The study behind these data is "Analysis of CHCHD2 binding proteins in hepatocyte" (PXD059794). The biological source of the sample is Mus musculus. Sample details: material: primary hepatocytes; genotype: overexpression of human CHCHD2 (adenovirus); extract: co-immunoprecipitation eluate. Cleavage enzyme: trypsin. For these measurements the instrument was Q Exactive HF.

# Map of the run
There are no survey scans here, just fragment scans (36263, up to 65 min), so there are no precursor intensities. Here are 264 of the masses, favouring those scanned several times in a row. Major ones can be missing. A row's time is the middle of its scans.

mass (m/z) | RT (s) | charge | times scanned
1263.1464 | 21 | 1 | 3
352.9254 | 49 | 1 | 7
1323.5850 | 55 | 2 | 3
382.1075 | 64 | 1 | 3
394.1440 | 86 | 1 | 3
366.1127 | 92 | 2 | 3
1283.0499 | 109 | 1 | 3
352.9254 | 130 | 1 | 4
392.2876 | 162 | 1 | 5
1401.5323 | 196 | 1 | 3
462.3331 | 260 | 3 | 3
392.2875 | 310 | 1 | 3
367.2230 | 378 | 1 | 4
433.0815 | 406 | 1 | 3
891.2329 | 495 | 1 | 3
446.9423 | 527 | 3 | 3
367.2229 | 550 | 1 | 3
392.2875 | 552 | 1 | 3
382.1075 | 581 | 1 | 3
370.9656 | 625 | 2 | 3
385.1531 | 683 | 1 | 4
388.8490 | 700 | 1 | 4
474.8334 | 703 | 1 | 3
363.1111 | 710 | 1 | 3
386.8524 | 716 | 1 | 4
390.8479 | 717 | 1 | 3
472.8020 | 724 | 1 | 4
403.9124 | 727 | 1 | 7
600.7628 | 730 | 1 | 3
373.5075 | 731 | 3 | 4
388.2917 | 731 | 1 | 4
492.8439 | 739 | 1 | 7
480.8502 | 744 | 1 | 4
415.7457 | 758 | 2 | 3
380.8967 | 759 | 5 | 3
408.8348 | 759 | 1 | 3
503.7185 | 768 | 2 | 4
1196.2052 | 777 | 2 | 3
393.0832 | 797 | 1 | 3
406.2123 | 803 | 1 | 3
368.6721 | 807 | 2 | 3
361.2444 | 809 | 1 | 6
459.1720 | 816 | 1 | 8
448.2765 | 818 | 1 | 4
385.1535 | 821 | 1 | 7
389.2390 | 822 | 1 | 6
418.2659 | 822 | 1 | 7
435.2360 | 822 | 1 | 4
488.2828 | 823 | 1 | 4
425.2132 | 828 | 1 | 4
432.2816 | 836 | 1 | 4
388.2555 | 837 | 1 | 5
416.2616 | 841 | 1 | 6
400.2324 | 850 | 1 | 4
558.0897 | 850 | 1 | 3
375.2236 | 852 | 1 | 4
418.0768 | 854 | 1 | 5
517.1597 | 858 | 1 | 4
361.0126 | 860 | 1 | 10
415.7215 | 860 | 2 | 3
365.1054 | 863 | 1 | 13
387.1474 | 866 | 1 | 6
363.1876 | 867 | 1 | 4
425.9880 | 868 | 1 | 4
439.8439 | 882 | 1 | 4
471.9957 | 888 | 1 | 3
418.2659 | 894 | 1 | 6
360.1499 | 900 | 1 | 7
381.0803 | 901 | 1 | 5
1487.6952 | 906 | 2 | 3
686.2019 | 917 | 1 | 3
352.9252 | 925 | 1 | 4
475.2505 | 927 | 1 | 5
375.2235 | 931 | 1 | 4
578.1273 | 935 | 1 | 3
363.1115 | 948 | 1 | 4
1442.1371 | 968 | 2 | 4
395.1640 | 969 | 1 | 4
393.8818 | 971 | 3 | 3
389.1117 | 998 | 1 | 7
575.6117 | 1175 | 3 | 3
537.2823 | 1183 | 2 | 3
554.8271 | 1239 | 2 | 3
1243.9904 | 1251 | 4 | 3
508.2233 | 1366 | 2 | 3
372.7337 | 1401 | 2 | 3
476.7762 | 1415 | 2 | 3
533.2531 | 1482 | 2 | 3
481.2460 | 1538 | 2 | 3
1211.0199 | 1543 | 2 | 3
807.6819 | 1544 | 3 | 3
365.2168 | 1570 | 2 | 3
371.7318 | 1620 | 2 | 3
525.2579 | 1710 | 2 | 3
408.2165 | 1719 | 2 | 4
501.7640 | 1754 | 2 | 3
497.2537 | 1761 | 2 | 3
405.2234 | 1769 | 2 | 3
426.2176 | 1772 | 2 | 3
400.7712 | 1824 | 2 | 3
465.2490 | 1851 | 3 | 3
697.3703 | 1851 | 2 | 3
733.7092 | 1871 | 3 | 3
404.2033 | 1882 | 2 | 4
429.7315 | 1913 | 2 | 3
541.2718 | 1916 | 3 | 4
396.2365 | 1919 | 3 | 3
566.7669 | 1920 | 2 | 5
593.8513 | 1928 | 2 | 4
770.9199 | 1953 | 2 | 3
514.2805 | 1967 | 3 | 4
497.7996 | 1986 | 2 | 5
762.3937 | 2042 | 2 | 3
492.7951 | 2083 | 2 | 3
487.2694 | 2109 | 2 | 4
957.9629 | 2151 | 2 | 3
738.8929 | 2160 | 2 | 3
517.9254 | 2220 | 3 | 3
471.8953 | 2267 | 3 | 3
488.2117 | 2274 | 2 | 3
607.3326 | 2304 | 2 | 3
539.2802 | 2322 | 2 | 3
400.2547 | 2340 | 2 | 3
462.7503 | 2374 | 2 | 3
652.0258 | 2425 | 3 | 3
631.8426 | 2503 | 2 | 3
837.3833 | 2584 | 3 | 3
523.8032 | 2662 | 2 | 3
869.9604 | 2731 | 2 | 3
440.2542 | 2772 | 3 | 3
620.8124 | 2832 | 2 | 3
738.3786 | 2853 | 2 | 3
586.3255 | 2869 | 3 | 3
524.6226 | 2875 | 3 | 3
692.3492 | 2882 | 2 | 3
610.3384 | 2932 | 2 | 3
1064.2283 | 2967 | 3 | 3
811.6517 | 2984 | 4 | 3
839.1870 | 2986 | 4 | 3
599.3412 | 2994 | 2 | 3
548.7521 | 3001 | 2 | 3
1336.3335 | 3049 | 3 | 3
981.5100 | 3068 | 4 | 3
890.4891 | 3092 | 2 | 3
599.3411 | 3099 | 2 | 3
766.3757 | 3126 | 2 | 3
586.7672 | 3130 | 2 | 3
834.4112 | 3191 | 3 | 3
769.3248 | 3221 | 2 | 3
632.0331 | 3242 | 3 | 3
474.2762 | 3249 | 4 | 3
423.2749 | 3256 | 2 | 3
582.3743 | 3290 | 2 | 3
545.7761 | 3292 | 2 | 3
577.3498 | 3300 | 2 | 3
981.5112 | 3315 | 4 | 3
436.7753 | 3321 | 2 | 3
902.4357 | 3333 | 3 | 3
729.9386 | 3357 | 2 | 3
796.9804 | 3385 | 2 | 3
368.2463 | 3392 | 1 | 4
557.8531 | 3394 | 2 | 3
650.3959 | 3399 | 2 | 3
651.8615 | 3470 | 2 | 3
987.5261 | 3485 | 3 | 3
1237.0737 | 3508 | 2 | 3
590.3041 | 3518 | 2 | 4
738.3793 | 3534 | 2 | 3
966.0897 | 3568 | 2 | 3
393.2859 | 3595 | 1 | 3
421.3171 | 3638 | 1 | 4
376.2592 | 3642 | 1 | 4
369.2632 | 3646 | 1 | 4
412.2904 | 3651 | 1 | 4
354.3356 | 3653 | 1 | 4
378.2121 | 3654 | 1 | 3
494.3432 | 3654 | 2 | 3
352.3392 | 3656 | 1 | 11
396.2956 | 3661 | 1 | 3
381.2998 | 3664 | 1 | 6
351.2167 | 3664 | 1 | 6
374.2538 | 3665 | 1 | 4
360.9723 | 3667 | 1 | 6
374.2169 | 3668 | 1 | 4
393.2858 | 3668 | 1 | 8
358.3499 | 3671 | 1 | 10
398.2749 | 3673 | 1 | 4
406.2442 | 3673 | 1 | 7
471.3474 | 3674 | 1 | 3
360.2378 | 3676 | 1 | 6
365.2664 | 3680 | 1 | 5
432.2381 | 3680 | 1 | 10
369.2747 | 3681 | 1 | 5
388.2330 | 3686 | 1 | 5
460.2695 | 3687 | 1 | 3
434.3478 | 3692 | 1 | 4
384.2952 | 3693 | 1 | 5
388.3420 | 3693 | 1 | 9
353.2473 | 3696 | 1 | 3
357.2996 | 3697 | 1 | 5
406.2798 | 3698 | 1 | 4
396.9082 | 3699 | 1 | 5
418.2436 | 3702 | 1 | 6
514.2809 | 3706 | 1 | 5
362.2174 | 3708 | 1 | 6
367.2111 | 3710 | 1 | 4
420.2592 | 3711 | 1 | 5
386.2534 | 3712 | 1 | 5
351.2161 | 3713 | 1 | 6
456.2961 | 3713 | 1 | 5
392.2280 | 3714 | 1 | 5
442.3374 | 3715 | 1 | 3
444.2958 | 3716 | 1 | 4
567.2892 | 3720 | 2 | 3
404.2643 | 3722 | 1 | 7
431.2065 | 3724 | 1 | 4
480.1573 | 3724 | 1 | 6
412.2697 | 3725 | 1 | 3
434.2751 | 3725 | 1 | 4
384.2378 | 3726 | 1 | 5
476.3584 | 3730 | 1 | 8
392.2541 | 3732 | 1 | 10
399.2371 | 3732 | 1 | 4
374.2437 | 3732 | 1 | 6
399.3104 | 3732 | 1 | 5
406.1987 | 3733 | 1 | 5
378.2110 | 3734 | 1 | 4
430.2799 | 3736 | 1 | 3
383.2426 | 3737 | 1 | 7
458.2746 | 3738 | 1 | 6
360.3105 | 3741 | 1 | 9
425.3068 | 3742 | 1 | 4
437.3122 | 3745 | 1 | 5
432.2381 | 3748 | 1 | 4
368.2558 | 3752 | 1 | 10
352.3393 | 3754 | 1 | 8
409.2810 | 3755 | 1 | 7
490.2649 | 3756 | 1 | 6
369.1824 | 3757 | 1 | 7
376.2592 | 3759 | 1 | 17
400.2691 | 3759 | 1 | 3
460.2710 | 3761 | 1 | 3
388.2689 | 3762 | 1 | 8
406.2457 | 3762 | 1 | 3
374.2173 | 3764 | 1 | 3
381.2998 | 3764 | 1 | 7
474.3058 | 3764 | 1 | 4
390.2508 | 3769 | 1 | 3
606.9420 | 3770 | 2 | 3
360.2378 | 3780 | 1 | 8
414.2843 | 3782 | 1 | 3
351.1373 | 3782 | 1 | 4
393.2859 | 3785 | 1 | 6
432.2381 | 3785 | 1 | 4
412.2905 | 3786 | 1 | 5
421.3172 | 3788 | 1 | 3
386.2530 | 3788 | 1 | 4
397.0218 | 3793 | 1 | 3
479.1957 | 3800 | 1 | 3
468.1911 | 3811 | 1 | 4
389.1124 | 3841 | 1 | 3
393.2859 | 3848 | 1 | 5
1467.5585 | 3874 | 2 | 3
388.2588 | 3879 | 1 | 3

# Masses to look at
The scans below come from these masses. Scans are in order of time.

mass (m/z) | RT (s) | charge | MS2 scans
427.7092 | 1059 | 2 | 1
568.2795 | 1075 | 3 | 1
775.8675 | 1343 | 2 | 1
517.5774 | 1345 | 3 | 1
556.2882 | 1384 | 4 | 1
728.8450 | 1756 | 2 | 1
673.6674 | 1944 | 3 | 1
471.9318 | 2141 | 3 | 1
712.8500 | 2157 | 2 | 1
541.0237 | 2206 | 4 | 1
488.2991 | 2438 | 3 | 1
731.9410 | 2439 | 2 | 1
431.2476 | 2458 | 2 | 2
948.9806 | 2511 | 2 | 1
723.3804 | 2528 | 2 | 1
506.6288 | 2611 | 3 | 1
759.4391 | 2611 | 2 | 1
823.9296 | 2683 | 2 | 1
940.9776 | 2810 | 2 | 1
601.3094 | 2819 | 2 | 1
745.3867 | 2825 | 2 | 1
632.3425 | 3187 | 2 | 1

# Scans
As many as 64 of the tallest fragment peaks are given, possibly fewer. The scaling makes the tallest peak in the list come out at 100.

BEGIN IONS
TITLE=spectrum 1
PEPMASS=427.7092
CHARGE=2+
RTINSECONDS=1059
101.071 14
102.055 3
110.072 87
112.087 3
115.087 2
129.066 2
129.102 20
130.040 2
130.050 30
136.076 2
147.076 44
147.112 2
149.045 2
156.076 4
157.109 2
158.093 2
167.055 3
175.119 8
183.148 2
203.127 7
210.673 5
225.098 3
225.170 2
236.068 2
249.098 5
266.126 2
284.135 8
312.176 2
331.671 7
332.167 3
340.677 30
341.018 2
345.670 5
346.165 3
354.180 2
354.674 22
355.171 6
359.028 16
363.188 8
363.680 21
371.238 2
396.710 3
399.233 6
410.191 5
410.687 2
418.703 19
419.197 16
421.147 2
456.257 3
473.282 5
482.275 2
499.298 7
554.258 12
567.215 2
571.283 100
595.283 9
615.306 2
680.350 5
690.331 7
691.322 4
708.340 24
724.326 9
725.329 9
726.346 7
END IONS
First choice: RIEGDHQ (prob. 80%) / RLEGDHQ (prob. 15%)
Peak identities (first sequence): immonium Q 101.071 | immonium E 102.055 | immonium H 110.072 | immonium R-NH3 112.087 | y1-H2O 129.066 | y1-NH3 130.050 | y1 147.076 | y2-H2O 266.126 | y2 284.135 | b6-H2O^2 345.670 | b6-NH3^2 346.165 | b6^2 354.674 | a3 371.238 | b3 399.233 | precursor-H2O^2 418.703 | precursor-NH3^2 419.197 | b4 456.257 | b5-NH3 554.258 | y5-H2O 567.215 | b5 571.283 | a6 680.350 | b6-H2O 690.331 | b6-NH3 691.322 | b6 708.340

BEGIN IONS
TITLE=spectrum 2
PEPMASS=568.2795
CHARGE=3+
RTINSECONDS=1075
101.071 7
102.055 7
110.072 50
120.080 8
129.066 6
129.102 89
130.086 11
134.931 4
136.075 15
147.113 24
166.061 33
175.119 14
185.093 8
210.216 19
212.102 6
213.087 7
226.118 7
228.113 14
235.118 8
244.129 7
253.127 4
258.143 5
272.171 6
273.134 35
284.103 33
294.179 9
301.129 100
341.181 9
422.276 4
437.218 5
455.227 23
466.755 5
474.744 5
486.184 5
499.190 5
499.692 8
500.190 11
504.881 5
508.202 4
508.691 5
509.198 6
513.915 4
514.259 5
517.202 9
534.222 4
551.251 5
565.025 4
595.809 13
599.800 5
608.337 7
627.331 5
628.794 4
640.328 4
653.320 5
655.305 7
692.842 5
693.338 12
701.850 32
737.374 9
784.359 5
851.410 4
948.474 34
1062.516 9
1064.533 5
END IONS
First choice: YHPDKNPNEGEKFK (prob. 99%)
Peak identities: immonium E 102.055 | immonium H 110.072 | immonium F 120.080 | y1-H2O 129.102 | y1-NH3 130.086 | immonium Y 136.075 | y1 147.113 | int. PD-CO 185.093 | int. NP 212.102 | int. PD 213.087 | int. HP 235.118 | int. DK 244.129 | int. EK 258.143 | a2 273.134 | y2 294.179 | b2 301.129 | int. PDK 341.181 | y3 422.276 | y8^2 474.744 | y10^2 595.809 | y5 608.337 | y11^2 653.320 | int. PNEGEK 655.305 | y12-H2O^2 692.842 | y12-NH3^2 693.338 | y12^2 701.850 | y6 737.374 | y7 851.410 | y8 948.474 | y9 1062.516

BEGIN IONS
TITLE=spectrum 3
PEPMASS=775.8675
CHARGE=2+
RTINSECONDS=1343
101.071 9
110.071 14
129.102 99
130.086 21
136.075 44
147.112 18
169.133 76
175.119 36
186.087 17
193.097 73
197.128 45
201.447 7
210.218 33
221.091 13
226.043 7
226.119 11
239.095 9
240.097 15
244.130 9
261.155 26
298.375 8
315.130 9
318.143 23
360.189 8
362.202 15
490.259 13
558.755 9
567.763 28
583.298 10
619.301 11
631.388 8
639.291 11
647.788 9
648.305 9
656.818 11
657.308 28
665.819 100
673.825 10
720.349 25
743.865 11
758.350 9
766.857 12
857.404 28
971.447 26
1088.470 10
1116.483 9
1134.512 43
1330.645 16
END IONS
First choice: GYPVYNHTEQTNK (prob. 99%)
Peak identities: immonium Q 101.071 | immonium H 110.071 | y1-H2O 129.102 | y1-NH3 130.086 | immonium Y 136.075 | y1 147.112 | int. PV-CO 169.133 | a2 193.097 | int. PV 197.128 | b2 221.091 | y2-NH3 244.130 | y2 261.155 | b3 318.143 | int. YPV 360.189 | y3 362.202 | y4 490.259 | y9-H2O^2 558.755 | y9^2 567.763 | y5 619.301 | y11-H2O^2 656.818 | y11-NH3^2 657.308 | y11^2 665.819 | y6 720.349 | precursor-H2O^2 766.857 | y7 857.404 | y8 971.447 | y9 1134.512 | y11 1330.645

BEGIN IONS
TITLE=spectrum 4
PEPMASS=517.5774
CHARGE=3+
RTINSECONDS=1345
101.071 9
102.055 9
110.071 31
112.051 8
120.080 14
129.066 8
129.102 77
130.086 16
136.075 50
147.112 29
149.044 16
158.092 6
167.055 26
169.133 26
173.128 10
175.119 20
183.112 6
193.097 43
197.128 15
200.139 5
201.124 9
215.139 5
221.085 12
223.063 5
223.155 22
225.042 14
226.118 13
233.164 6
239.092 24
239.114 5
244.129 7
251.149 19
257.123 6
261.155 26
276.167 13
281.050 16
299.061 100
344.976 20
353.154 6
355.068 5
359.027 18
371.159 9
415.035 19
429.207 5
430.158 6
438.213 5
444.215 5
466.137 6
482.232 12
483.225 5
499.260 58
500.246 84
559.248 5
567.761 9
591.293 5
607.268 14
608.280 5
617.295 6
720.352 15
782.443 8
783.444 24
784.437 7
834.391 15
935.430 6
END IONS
Same neutral mass as scan 3, in a different charge state and at about the same time. Recurring here: scan 3's y1, y2, y6 and y9^2.
First choice: GYPVYNHTEQTNK (prob. 99%)
Peak identities: immonium Q 101.071 | immonium E 102.055 | immonium H 110.071 | y1-H2O 129.102 | y1-NH3 130.086 | immonium Y 136.075 | y1 147.112 | a2 193.097 | y2-NH3 244.129 | y2 261.155 | int. NHT 353.154 | y7^2 429.207 | y11^3 444.215 | y9-NH3^2 559.248 | y9^2 567.761 | y10^2 617.295 | y6 720.352

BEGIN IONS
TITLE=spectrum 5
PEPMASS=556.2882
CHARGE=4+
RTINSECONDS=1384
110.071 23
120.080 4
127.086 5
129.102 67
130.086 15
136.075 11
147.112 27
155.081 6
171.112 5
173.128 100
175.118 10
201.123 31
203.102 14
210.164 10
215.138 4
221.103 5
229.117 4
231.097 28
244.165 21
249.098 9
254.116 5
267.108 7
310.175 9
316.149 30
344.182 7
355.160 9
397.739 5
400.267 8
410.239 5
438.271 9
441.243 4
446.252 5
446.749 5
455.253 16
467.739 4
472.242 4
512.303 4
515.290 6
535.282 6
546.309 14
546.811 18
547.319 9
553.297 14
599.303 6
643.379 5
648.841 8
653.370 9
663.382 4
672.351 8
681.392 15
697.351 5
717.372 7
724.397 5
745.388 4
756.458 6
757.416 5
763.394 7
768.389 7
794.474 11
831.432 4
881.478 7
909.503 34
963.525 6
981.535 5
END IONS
First choice: EHGPVGLVHVGAHTNTTDKPR (prob. 90%)
Peak identities: immonium H 110.071 | y1 175.118 | b2-H2O 249.098 | b2 267.108 | y3 400.267 | y4 515.290 | y9^2 535.282 | y11^2 599.303 | y12^2 648.841 | b7-H2O 672.351 | y13^2 717.372 | y7 831.432
Further peaks fit a co-eluting peptide: SIDLKDKYK, charge 2, m/z 555.31; its peaks: y1 147.112 | b2 201.123 | y2 310.175 | b3 316.149 | y3 438.271 | y4 553.297 | y5 681.392 | y6 794.474 | y7 909.503

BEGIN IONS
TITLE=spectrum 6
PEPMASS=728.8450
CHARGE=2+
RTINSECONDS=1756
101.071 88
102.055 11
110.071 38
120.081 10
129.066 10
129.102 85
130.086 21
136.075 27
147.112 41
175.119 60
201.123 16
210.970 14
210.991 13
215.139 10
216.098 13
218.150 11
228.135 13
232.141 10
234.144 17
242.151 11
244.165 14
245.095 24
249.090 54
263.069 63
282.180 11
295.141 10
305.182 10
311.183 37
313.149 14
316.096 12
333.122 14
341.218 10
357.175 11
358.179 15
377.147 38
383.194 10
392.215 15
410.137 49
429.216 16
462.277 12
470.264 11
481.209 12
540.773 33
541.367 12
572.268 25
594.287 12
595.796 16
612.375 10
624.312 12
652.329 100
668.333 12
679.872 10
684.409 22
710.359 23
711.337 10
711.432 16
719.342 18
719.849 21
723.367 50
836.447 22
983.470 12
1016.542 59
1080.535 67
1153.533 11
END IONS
First choice: M[Oxidation]TQPM[Oxidation]IAPYSASK (prob. 99%)
Peak identities: immonium Q 101.071 | y1-H2O 129.102 | y1-NH3 130.086 | immonium Y 136.075 | y1 147.112 | y2 234.144 | b2 249.090 | int. IAP 282.180 | y3 305.182 | b3-CH4SO 313.149 | int. PM[Oxidation]I 358.179 | b3 377.147 | y4 392.215 | int. PM[Oxidation]IA 429.216 | y10^2 540.773 | y11-H2O^2 595.796 | y6 652.329 | y7 723.367 | y8 836.447 | y10-CH4SO 1016.542 | y10 1080.535

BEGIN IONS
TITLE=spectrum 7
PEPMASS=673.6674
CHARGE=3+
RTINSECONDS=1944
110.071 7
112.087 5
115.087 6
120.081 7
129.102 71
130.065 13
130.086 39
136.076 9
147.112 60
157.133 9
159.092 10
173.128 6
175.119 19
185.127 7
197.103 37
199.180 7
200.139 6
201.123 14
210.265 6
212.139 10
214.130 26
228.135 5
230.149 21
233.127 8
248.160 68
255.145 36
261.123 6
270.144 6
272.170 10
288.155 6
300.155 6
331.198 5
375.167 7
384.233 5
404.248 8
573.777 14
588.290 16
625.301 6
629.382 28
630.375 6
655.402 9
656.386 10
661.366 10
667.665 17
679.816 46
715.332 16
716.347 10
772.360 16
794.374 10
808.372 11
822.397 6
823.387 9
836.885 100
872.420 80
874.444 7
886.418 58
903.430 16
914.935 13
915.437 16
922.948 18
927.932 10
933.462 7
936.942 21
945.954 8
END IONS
First choice: GRPYNPSMSRPDAWGVTK (prob. 99%)
Peak identities: immonium R-NH3 112.087 | y1-H2O 129.102 | y1-NH3 130.086 | immonium Y 136.076 | y1 147.112 | immonium W 159.092 | int. VT-CO 173.128 | b2-NH3 197.103 | int. VT 201.123 | b2 214.130 | y2-H2O 230.149 | int. PY-CO 233.127 | y2 248.160 | int. PY 261.123 | int. PYN 375.167 | y4 404.248 | b10^2 573.777 | b5 588.290 | y6 661.366 | precursor-H2O^3 667.665 | b12^2 679.816 | b13^2 715.332 | b14^2 808.372 | b15^2 836.885 | b16^2 886.418 | b17-H2O^2 927.932 | b17^2 936.942

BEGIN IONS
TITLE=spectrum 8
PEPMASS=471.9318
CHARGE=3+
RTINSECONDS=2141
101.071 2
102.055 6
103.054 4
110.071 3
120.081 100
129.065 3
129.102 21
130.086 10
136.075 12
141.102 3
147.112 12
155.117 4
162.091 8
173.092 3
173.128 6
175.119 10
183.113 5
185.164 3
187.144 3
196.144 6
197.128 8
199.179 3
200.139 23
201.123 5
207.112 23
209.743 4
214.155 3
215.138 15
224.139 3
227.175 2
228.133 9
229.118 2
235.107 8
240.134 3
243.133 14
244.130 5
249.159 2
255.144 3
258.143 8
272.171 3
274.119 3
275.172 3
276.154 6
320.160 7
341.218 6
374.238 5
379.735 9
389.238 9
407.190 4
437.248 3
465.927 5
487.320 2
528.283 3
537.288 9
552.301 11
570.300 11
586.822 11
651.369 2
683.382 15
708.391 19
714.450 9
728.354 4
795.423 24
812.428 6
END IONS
First choice: QLVNDIGKPSSQK (prob. 35%) / other (prob. 65%)
Peak identities: a1 101.071 | y1-H2O 129.102 | y1-NH3 130.086 | y1 147.112 | y3-NH3^2 173.092 | a2 214.155 | b2-H2O 224.139 | y2-NH3 258.143 | y2 275.172 | b3 341.218 | b4-H2O 437.248 | precursor-H2O^3 465.927 | y5-H2O 528.283 | y10^2 537.288 | b11^2 570.300 | y11^2 586.822 | b6 683.382

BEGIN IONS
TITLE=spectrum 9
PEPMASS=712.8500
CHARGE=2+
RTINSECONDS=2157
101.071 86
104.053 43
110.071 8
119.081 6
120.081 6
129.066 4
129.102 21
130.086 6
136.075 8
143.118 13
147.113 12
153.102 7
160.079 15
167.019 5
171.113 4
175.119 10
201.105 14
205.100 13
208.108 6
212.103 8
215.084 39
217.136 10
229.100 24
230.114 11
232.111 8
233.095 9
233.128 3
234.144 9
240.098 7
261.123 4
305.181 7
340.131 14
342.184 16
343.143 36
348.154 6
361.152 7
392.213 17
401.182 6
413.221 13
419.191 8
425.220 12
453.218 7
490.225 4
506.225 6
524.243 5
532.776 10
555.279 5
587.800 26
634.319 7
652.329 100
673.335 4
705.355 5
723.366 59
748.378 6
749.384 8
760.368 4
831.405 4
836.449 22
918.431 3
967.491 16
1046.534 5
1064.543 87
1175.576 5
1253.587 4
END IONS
Against scan 6, this peptide measures about 31.99 Da lighter. Shared peaks include scan 6's y1, y2, y3, y4, y6, y7 and y8.
First choice: MTQPMIAPYSASK (prob. 99%)
Peak identities: immonium Q 101.071 | immonium M 104.053 | y1-H2O 129.102 | y1-NH3 130.086 | immonium Y 136.075 | y1 147.113 | int. PM-CO 201.105 | a2 205.100 | int. TQ-H2O 212.103 | b2-H2O 215.084 | int. PM 229.100 | int. TQ 230.114 | b2 233.095 | int. PY-CO 233.128 | y2 234.144 | int. PY 261.123 | y3 305.181 | int. PMI 342.184 | b3-H2O 343.143 | int. PYS 348.154 | b3 361.152 | y4 392.213 | int. PMIA 413.221 | int. APYS 419.191 | int. PYSAS 506.225 | y10^2 532.776 | y5 555.279 | y11-H2O^2 587.800 | y6-H2O 634.319 | y6 652.329 | int. PMIAPY 673.335 | y7-H2O 705.355 | y7 723.366 | y8 836.449 | y9 967.491 | y10-H2O 1046.534 | y10 1064.543 | y11-NH3 1175.576

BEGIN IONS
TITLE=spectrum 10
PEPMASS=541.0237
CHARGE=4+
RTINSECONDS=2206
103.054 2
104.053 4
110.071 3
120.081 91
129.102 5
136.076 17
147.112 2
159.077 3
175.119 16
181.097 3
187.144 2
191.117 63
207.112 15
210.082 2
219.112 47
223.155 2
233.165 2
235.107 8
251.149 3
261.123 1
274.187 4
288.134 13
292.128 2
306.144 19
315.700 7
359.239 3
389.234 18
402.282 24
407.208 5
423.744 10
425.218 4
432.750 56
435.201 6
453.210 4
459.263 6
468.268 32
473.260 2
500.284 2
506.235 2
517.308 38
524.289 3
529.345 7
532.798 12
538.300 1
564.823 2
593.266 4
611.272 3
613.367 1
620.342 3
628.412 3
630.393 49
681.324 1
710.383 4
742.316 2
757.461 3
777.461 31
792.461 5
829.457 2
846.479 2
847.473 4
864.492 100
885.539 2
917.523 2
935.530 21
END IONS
First choice: HIDSASMYQNEKEVGLAIR (prob. 90%)
Peak identities: immonium M 104.053 | immonium H 110.071 | immonium Y 136.076 | y1 175.119 | a2 223.155 | b2 251.149 | b6^2 306.144 | y3 359.239 | b4-H2O 435.201 | b4 453.210 | b5-H2O 506.235 | y5 529.345 | y10^2 564.823 | b6-H2O 593.266 | b6 611.272 | y11-NH3^2 620.342 | y6 628.412 | y12^2 710.383 | b7 742.316 | y7 757.461 | y8 885.539
Further peaks fit a co-eluting peptide: FASFIDKVR, charge 2, m/z 541.80; its peaks: b2 219.112 | y2 274.187 | y3 402.282 | y4 517.308 | y5 630.393 | b6 681.324 | y6 777.461 | y7 864.492 | y8 935.530

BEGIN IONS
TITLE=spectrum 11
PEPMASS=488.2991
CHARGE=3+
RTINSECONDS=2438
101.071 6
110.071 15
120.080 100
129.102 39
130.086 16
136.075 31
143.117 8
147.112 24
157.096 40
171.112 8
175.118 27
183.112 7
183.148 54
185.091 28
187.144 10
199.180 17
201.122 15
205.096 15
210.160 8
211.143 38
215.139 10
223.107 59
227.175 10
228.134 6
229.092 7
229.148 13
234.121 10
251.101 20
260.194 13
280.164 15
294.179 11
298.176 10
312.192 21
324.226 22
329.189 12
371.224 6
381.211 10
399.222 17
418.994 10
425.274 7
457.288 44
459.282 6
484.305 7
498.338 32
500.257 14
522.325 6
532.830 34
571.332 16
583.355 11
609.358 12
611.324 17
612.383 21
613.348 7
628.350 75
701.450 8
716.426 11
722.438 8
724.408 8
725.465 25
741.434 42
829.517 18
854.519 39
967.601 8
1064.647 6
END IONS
First choice: SPLTPILLGNPGRK (prob. 90%)
Peak identities: y1-H2O 129.102 | y1-NH3 130.086 | y1 147.112 | a2 157.096 | b2 185.091 | y4^2 229.148 | b3-H2O 280.164 | int. PLT-H2O 294.179 | b3 298.176 | int. PLT 312.192 | int. PIL 324.226 | y7^2 371.224 | b4-H2O 381.211 | b4 399.222 | int. LTPI 425.274 | y4 457.288 | y13^3 459.282 | y9^2 484.305 | int. PLTPI 522.325 | y10^2 532.830 | y5 571.332 | y11^2 583.355 | b6 609.358 | y6-NH3 611.324 | y6 628.350 | b7 722.438 | y7-NH3 724.408 | y7 741.434 | y8 854.519 | y9 967.601 | y10 1064.647

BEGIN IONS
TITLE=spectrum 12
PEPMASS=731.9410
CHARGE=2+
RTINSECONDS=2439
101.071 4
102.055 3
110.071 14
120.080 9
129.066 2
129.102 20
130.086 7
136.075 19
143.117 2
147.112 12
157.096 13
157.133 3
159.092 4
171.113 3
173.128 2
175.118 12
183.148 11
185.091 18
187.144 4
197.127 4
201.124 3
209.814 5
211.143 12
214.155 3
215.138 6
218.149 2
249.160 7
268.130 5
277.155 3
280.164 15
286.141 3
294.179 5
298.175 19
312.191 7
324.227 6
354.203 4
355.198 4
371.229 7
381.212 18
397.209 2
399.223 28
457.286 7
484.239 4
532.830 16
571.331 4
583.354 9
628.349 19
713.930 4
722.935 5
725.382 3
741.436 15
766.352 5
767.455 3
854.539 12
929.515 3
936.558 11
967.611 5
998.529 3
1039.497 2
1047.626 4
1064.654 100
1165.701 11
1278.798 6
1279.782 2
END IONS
The same neutral mass as scan 11, at another charge and at about the same time. The peaks in common include that scan's y4, y5, y6, y7, y9, y10, y10^2 and y11^2.
First choice: SPLTPILLGNPGRK (prob. 99%)
Peak identities: y1-H2O 129.102 | y1-NH3 130.086 | int. LG-CO 143.117 | y1 147.112 | a2 157.096 | int. LG 171.113 | int. PL-CO 183.148 | b2 185.091 | int. LT-CO 187.144 | int. LT-H2O 197.127 | int. PL 211.143 | int. LT 215.138 | b3-H2O 280.164 | int. PLT-H2O 294.179 | b3 298.175 | int. PLT 312.191 | int. PIL 324.227 | a4 371.229 | b4-H2O 381.212 | b4 399.223 | y4 457.286 | y10^2 532.830 | y5 571.331 | y11^2 583.354 | y6 628.349 | precursor-H2O^2 722.935 | y7 741.436 | y9 967.611 | y10-NH3 1047.626 | y10 1064.654 | y11 1165.701 | y12 1278.798

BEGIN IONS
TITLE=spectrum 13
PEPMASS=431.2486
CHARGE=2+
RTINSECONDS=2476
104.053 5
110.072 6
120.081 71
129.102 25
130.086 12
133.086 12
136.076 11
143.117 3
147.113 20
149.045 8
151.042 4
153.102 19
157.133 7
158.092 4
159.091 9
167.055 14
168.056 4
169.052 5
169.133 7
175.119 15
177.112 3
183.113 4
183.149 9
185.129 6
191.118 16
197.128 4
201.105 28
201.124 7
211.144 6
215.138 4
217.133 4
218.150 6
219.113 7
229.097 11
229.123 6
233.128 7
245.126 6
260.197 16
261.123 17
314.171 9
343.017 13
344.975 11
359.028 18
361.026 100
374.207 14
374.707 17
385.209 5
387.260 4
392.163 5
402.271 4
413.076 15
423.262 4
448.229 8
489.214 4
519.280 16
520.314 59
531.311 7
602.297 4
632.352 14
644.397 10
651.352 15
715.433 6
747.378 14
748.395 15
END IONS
First choice: LPMPYLK (prob. 99%)
Peak identities: immonium M 104.053 | y1-H2O 129.102 | y1-NH3 130.086 | immonium Y 136.076 | y1 147.113 | a2 183.149 | b2 211.144 | y2 260.197 | int. PYL 374.207 | y6^2 374.707 | int. MPY 392.163 | y3 423.262 | int. PMPY 489.214 | y4 520.314 | b5 602.297 | y5 651.352 | y6 748.395

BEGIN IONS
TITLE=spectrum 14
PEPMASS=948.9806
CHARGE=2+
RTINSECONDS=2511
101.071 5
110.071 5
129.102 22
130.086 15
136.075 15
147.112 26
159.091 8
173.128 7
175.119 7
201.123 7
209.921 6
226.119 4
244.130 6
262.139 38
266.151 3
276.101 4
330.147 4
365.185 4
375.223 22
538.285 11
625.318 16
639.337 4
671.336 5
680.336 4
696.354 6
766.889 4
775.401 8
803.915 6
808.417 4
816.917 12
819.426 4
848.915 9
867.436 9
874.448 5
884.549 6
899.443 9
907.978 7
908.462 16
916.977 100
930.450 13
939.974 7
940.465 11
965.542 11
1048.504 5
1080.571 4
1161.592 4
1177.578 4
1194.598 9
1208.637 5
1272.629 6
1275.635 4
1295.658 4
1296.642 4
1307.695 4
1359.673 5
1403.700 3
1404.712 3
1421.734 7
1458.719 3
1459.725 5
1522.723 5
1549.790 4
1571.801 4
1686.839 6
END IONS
First choice: VTM[Oxidation]QNLNDRLASYLDK (prob. 99%)
Peak identities: immonium Q 101.071 | y1-H2O 129.102 | y1-NH3 130.086 | immonium Y 136.075 | y1 147.112 | a2 173.128 | b2 201.123 | y2-H2O 244.130 | y2 262.139 | int. M[Oxidation]Q 276.101 | b3-H2O 330.147 | y3 375.223 | y4 538.285 | y5 625.318 | b12-H2O^2 671.336 | b12^2 680.336 | y6 696.354 | y13-NH3^2 766.889 | y13^2 775.401 | y14-CH4SO^2 816.917 | y14^2 848.915 | y15-CH4SO^2 867.436 | y15^2 899.443 | precursor-CH4SO^2 916.977 | precursor-H2O^2 939.974 | precursor-NH3^2 940.465 | y8 965.542 | y9 1080.571 | y10-NH3 1177.578 | y10 1194.598 | b11-CH4SO 1208.637 | b11 1272.629 | y11 1307.695 | b12 1359.673 | y12-NH3 1404.712 | y12 1421.734 | b13 1522.723 | y13 1549.790 | b15-CH4SO 1686.839

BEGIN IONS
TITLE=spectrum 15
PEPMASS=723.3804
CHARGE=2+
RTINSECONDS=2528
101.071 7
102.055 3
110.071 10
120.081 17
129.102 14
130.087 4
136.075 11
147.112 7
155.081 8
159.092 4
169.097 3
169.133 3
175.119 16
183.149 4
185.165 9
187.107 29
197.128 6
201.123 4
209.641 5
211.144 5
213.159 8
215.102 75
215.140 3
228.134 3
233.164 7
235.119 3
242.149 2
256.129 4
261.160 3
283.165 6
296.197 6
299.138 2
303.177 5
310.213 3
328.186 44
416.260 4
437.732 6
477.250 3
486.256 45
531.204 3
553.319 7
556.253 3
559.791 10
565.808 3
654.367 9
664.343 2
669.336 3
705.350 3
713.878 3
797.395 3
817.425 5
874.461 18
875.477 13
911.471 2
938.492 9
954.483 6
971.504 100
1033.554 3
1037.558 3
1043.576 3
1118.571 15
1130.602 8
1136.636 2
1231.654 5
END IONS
First choice: DVLFPGYTHLQR (prob. 99%)
Peak identities: immonium Q 101.071 | immonium H 110.071 | immonium F 120.081 | immonium Y 136.075 | int. PG 155.081 | y1 175.119 | int. VL-CO 185.165 | a2 187.107 | int. VL 213.159 | b2 215.102 | int. LF-CO 233.164 | int. LQ 242.149 | int. LF 261.160 | y2 303.177 | b3 328.186 | y3 416.260 | y7^2 437.732 | y8-H2O^2 477.250 | y8^2 486.256 | y4 553.319 | int. PGYTH 556.253 | y9^2 559.791 | y5 654.367 | int. PGYTHL 669.336 | y6 817.425 | y8-NH3 954.483 | y8 971.504 | y9 1118.571 | y10 1231.654

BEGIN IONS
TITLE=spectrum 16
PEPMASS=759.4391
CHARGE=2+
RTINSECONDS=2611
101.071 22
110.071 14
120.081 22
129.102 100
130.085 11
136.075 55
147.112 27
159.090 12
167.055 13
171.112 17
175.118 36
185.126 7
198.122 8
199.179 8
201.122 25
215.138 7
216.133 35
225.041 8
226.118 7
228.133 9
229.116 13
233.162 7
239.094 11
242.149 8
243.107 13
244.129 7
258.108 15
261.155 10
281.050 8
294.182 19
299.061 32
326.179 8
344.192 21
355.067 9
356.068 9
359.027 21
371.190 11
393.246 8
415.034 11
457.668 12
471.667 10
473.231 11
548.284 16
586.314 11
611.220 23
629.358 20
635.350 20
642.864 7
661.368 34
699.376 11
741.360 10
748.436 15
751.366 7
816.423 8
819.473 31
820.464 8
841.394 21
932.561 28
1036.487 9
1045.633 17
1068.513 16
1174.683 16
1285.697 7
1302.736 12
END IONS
First choice: SKQEILAINQVFK (prob. 99%)
Peak identities: immonium Q 101.071 | immonium F 120.081 | y1-H2O 129.102 | y1-NH3 130.085 | y1 147.112 | b2-H2O 198.122 | b2 216.133 | y2 294.182 | b3-H2O 326.179 | b3 344.192 | int. QEI 371.190 | y3 393.246 | b4 473.231 | b5 586.314 | y5 635.350 | y11-H2O^2 642.864 | y6 748.436 | y7 819.473 | y8 932.561 | y9 1045.633 | y10 1174.683 | y11-NH3 1285.697 | y11 1302.736

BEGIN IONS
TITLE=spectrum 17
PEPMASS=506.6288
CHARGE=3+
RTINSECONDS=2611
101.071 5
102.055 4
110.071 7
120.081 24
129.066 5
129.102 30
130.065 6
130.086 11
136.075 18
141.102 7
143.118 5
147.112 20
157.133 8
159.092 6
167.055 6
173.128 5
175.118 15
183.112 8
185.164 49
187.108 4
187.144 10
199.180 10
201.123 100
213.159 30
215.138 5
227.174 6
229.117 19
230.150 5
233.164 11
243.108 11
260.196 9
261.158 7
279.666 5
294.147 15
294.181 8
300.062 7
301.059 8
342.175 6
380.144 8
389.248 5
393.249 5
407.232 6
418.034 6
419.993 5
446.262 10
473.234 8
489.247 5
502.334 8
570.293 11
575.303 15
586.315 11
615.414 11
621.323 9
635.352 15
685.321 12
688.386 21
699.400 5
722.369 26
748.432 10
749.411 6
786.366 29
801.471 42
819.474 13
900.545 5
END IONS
The same neutral mass as scan 16, in a different charge state and at about the same time. Recurring here: that scan's b4, b5, y1, y2, y3, y5, y6 and y7.
First choice: SKQEILAINQVFK (prob. 99%)
Peak identities: immonium Q 101.071 | immonium E 102.055 | immonium F 120.081 | y1-H2O 129.102 | y1-NH3 130.086 | y1 147.112 | y4^2 261.158 | y2 294.181 | y3 393.249 | b4 473.234 | b5 586.315 | y5 635.352 | b6 699.400 | y6 748.432 | y7 819.474
Further peaks fit a co-eluting peptide: LVILEGELK, charge 2, m/z 507.32; its peaks: b2 213.159 | y2 260.196 | y4 446.262 | y5 575.303 | y6 688.386 | y7 801.471

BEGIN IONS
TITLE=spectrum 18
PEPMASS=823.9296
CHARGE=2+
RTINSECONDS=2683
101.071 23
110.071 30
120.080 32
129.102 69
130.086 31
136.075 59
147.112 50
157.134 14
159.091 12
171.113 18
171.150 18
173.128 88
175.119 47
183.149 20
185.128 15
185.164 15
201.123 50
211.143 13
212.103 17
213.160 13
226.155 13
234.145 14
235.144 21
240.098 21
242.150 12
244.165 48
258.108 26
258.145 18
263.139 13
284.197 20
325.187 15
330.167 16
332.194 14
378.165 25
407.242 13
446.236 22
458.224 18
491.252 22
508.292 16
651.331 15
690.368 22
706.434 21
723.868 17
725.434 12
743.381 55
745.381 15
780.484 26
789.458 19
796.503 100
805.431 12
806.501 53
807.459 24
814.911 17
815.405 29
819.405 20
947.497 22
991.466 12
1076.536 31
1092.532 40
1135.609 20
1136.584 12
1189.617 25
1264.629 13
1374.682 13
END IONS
First choice: SIEQLEKEMLNGQK (prob. 90%)
Peak identities: immonium Q 101.071 | y1-H2O 129.102 | y1-NH3 130.086 | y1 147.112 | a2 173.128 | b2 201.123 | y2-NH3 258.145 | b3 330.167 | y3 332.194 | y4 446.236 | b4 458.224 | y6 690.368 | y12^2 723.868 | precursor-H2O^2 814.911 | precursor-NH3^2 815.405 | y7 819.405 | y8 947.497 | y9 1076.536 | y10 1189.617

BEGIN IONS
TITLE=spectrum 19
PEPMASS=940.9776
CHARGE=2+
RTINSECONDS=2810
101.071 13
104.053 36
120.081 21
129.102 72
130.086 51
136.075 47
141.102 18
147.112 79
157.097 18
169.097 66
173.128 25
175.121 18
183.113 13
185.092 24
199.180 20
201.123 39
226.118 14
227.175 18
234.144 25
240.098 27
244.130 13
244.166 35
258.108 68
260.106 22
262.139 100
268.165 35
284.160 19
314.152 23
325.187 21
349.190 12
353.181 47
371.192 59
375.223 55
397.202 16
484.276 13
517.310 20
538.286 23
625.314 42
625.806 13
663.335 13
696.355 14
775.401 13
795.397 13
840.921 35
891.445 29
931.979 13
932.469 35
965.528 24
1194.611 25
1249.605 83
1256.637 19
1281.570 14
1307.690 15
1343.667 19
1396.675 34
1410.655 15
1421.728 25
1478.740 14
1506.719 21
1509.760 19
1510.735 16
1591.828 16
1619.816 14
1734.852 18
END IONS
Compared with scan 14, this peptide measures about 16.01 Da lighter. Recurring here: scan 14's y3, y4, y5, y6, y10, y11, y12 and y13^2. Shifted by that mass, divided by the ion's charge: that scan's b11 to 1256.637, b12 to 1343.667, b13 to 1506.719, y14^2 to 840.921, y15^2 to 891.445.
First choice: VTMQNLNDRLASYLDK (prob. 99%)
Peak identities: immonium Q 101.071 | immonium M 104.053 | y1-H2O 129.102 | y1-NH3 130.086 | immonium Y 136.075 | y1 147.112 | a2 173.128 | b2-H2O 183.113 | b2 201.123 | y2-H2O 244.130 | int. MQ 260.106 | y2 262.139 | b3-H2O 314.152 | y3 375.223 | y4 538.286 | y5 625.314 | b12-H2O^2 663.335 | y6 696.355 | y13^2 775.401 | y14^2 840.921 | y15^2 891.445 | precursor-H2O^2 931.979 | precursor-NH3^2 932.469 | y10 1194.611 | b11 1256.637 | y11 1307.690 | b12 1343.667 | y12 1421.728 | a13 1478.740 | b13 1506.719 | a14 1591.828 | b14 1619.816 | b15 1734.852

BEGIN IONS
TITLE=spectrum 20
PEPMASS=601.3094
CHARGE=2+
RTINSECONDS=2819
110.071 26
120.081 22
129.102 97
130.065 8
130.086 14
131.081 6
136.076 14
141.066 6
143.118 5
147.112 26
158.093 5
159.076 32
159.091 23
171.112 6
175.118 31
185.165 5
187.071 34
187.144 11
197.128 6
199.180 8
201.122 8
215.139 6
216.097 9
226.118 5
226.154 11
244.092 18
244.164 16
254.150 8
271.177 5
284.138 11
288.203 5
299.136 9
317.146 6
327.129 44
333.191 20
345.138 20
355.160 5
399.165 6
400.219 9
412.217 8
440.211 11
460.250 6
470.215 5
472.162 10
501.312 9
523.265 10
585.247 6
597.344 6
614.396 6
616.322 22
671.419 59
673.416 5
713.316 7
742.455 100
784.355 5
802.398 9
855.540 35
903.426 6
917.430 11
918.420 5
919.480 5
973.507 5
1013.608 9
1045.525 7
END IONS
First choice: GVKDWPWWK (prob. 99%)
Peak identities: a2 129.102 | y1-NH3 130.086 | y1 147.112 | immonium W 159.091 | y2 333.191 | int. DWP 399.165 | b4 400.219 | int. WPW 470.215 | y7^2 523.265 | int. DWPW 585.247 | y4 616.322 | y5 802.398 | y6 917.430 | y7 1045.525

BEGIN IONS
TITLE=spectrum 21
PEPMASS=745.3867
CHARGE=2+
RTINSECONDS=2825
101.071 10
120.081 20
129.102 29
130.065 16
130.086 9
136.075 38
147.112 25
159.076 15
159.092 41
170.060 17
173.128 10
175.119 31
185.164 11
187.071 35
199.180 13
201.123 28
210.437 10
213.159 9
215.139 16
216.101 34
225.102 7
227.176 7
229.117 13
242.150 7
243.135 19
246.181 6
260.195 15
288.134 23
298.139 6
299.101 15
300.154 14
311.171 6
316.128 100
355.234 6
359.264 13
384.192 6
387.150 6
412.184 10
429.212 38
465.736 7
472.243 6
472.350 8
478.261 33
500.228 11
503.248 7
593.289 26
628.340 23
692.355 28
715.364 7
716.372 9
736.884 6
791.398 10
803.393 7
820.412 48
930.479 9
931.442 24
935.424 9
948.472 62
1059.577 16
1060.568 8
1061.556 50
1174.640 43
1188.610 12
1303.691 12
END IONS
First choice: WELLQQVDTTTR (prob. 99%)
Peak identities: immonium Q 101.071 | immonium W 159.092 | y1 175.119 | int. LL-CO 199.180 | int. EL-CO 215.139 | int. LL 227.176 | int. LQ 242.150 | int. EL 243.135 | a2 288.134 | b2 316.128 | int. LLQ 355.234 | b3 429.212 | y8-H2O^2 465.736 | y4 478.261 | y5 593.289 | y6 692.355 | y7-NH3 803.393 | y7 820.412 | y8-NH3 931.442 | y8 948.472 | y9 1061.556 | y10 1174.640 | y11 1303.691

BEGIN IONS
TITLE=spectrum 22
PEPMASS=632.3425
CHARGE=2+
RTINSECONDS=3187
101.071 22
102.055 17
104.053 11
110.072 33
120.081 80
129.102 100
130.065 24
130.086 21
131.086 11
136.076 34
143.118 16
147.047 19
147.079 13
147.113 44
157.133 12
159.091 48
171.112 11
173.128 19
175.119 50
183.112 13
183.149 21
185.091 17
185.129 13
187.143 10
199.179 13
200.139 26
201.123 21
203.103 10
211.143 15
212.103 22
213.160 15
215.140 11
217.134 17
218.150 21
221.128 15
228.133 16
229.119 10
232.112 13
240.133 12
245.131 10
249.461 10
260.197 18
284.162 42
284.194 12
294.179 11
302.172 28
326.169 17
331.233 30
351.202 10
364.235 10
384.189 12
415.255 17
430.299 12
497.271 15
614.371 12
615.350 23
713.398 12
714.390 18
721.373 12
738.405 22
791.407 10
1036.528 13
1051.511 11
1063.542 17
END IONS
First choice: unassigned

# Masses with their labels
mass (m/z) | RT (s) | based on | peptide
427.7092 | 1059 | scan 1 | RIEGDHQ (I or L uncertain)
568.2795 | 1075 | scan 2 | YHPDKNPNEGEKFK
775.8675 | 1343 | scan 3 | GYPVYNHTEQTNK
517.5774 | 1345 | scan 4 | GYPVYNHTEQTNK
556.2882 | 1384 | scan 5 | EHGPVGLVHVGAHTNTTDKPR
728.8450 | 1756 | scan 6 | M[Oxidation]TQPM[Oxidation]IAPYSASK
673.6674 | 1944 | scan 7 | GRPYNPSMSRPDAWGVTK
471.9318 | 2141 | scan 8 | QLVNDIGKPSSQK (only a guess)
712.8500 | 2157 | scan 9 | MTQPMIAPYSASK
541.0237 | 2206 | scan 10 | HIDSASMYQNEKEVGLAIR
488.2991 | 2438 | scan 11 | SPLTPILLGNPGRK
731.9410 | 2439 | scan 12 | SPLTPILLGNPGRK
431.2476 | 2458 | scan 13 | LPMPYLK
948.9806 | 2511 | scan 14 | VTM[Oxidation]QNLNDRLASYLDK
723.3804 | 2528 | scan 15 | DVLFPGYTHLQR
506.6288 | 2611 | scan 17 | SKQEILAINQVFK
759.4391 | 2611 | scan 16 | SKQEILAINQVFK
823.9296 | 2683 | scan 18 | SIEQLEKEMLNGQK
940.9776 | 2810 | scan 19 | VTMQNLNDRLASYLDK
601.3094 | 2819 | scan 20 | GVKDWPWWK
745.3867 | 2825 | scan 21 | WELLQQVDTTTR
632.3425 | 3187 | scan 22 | unknown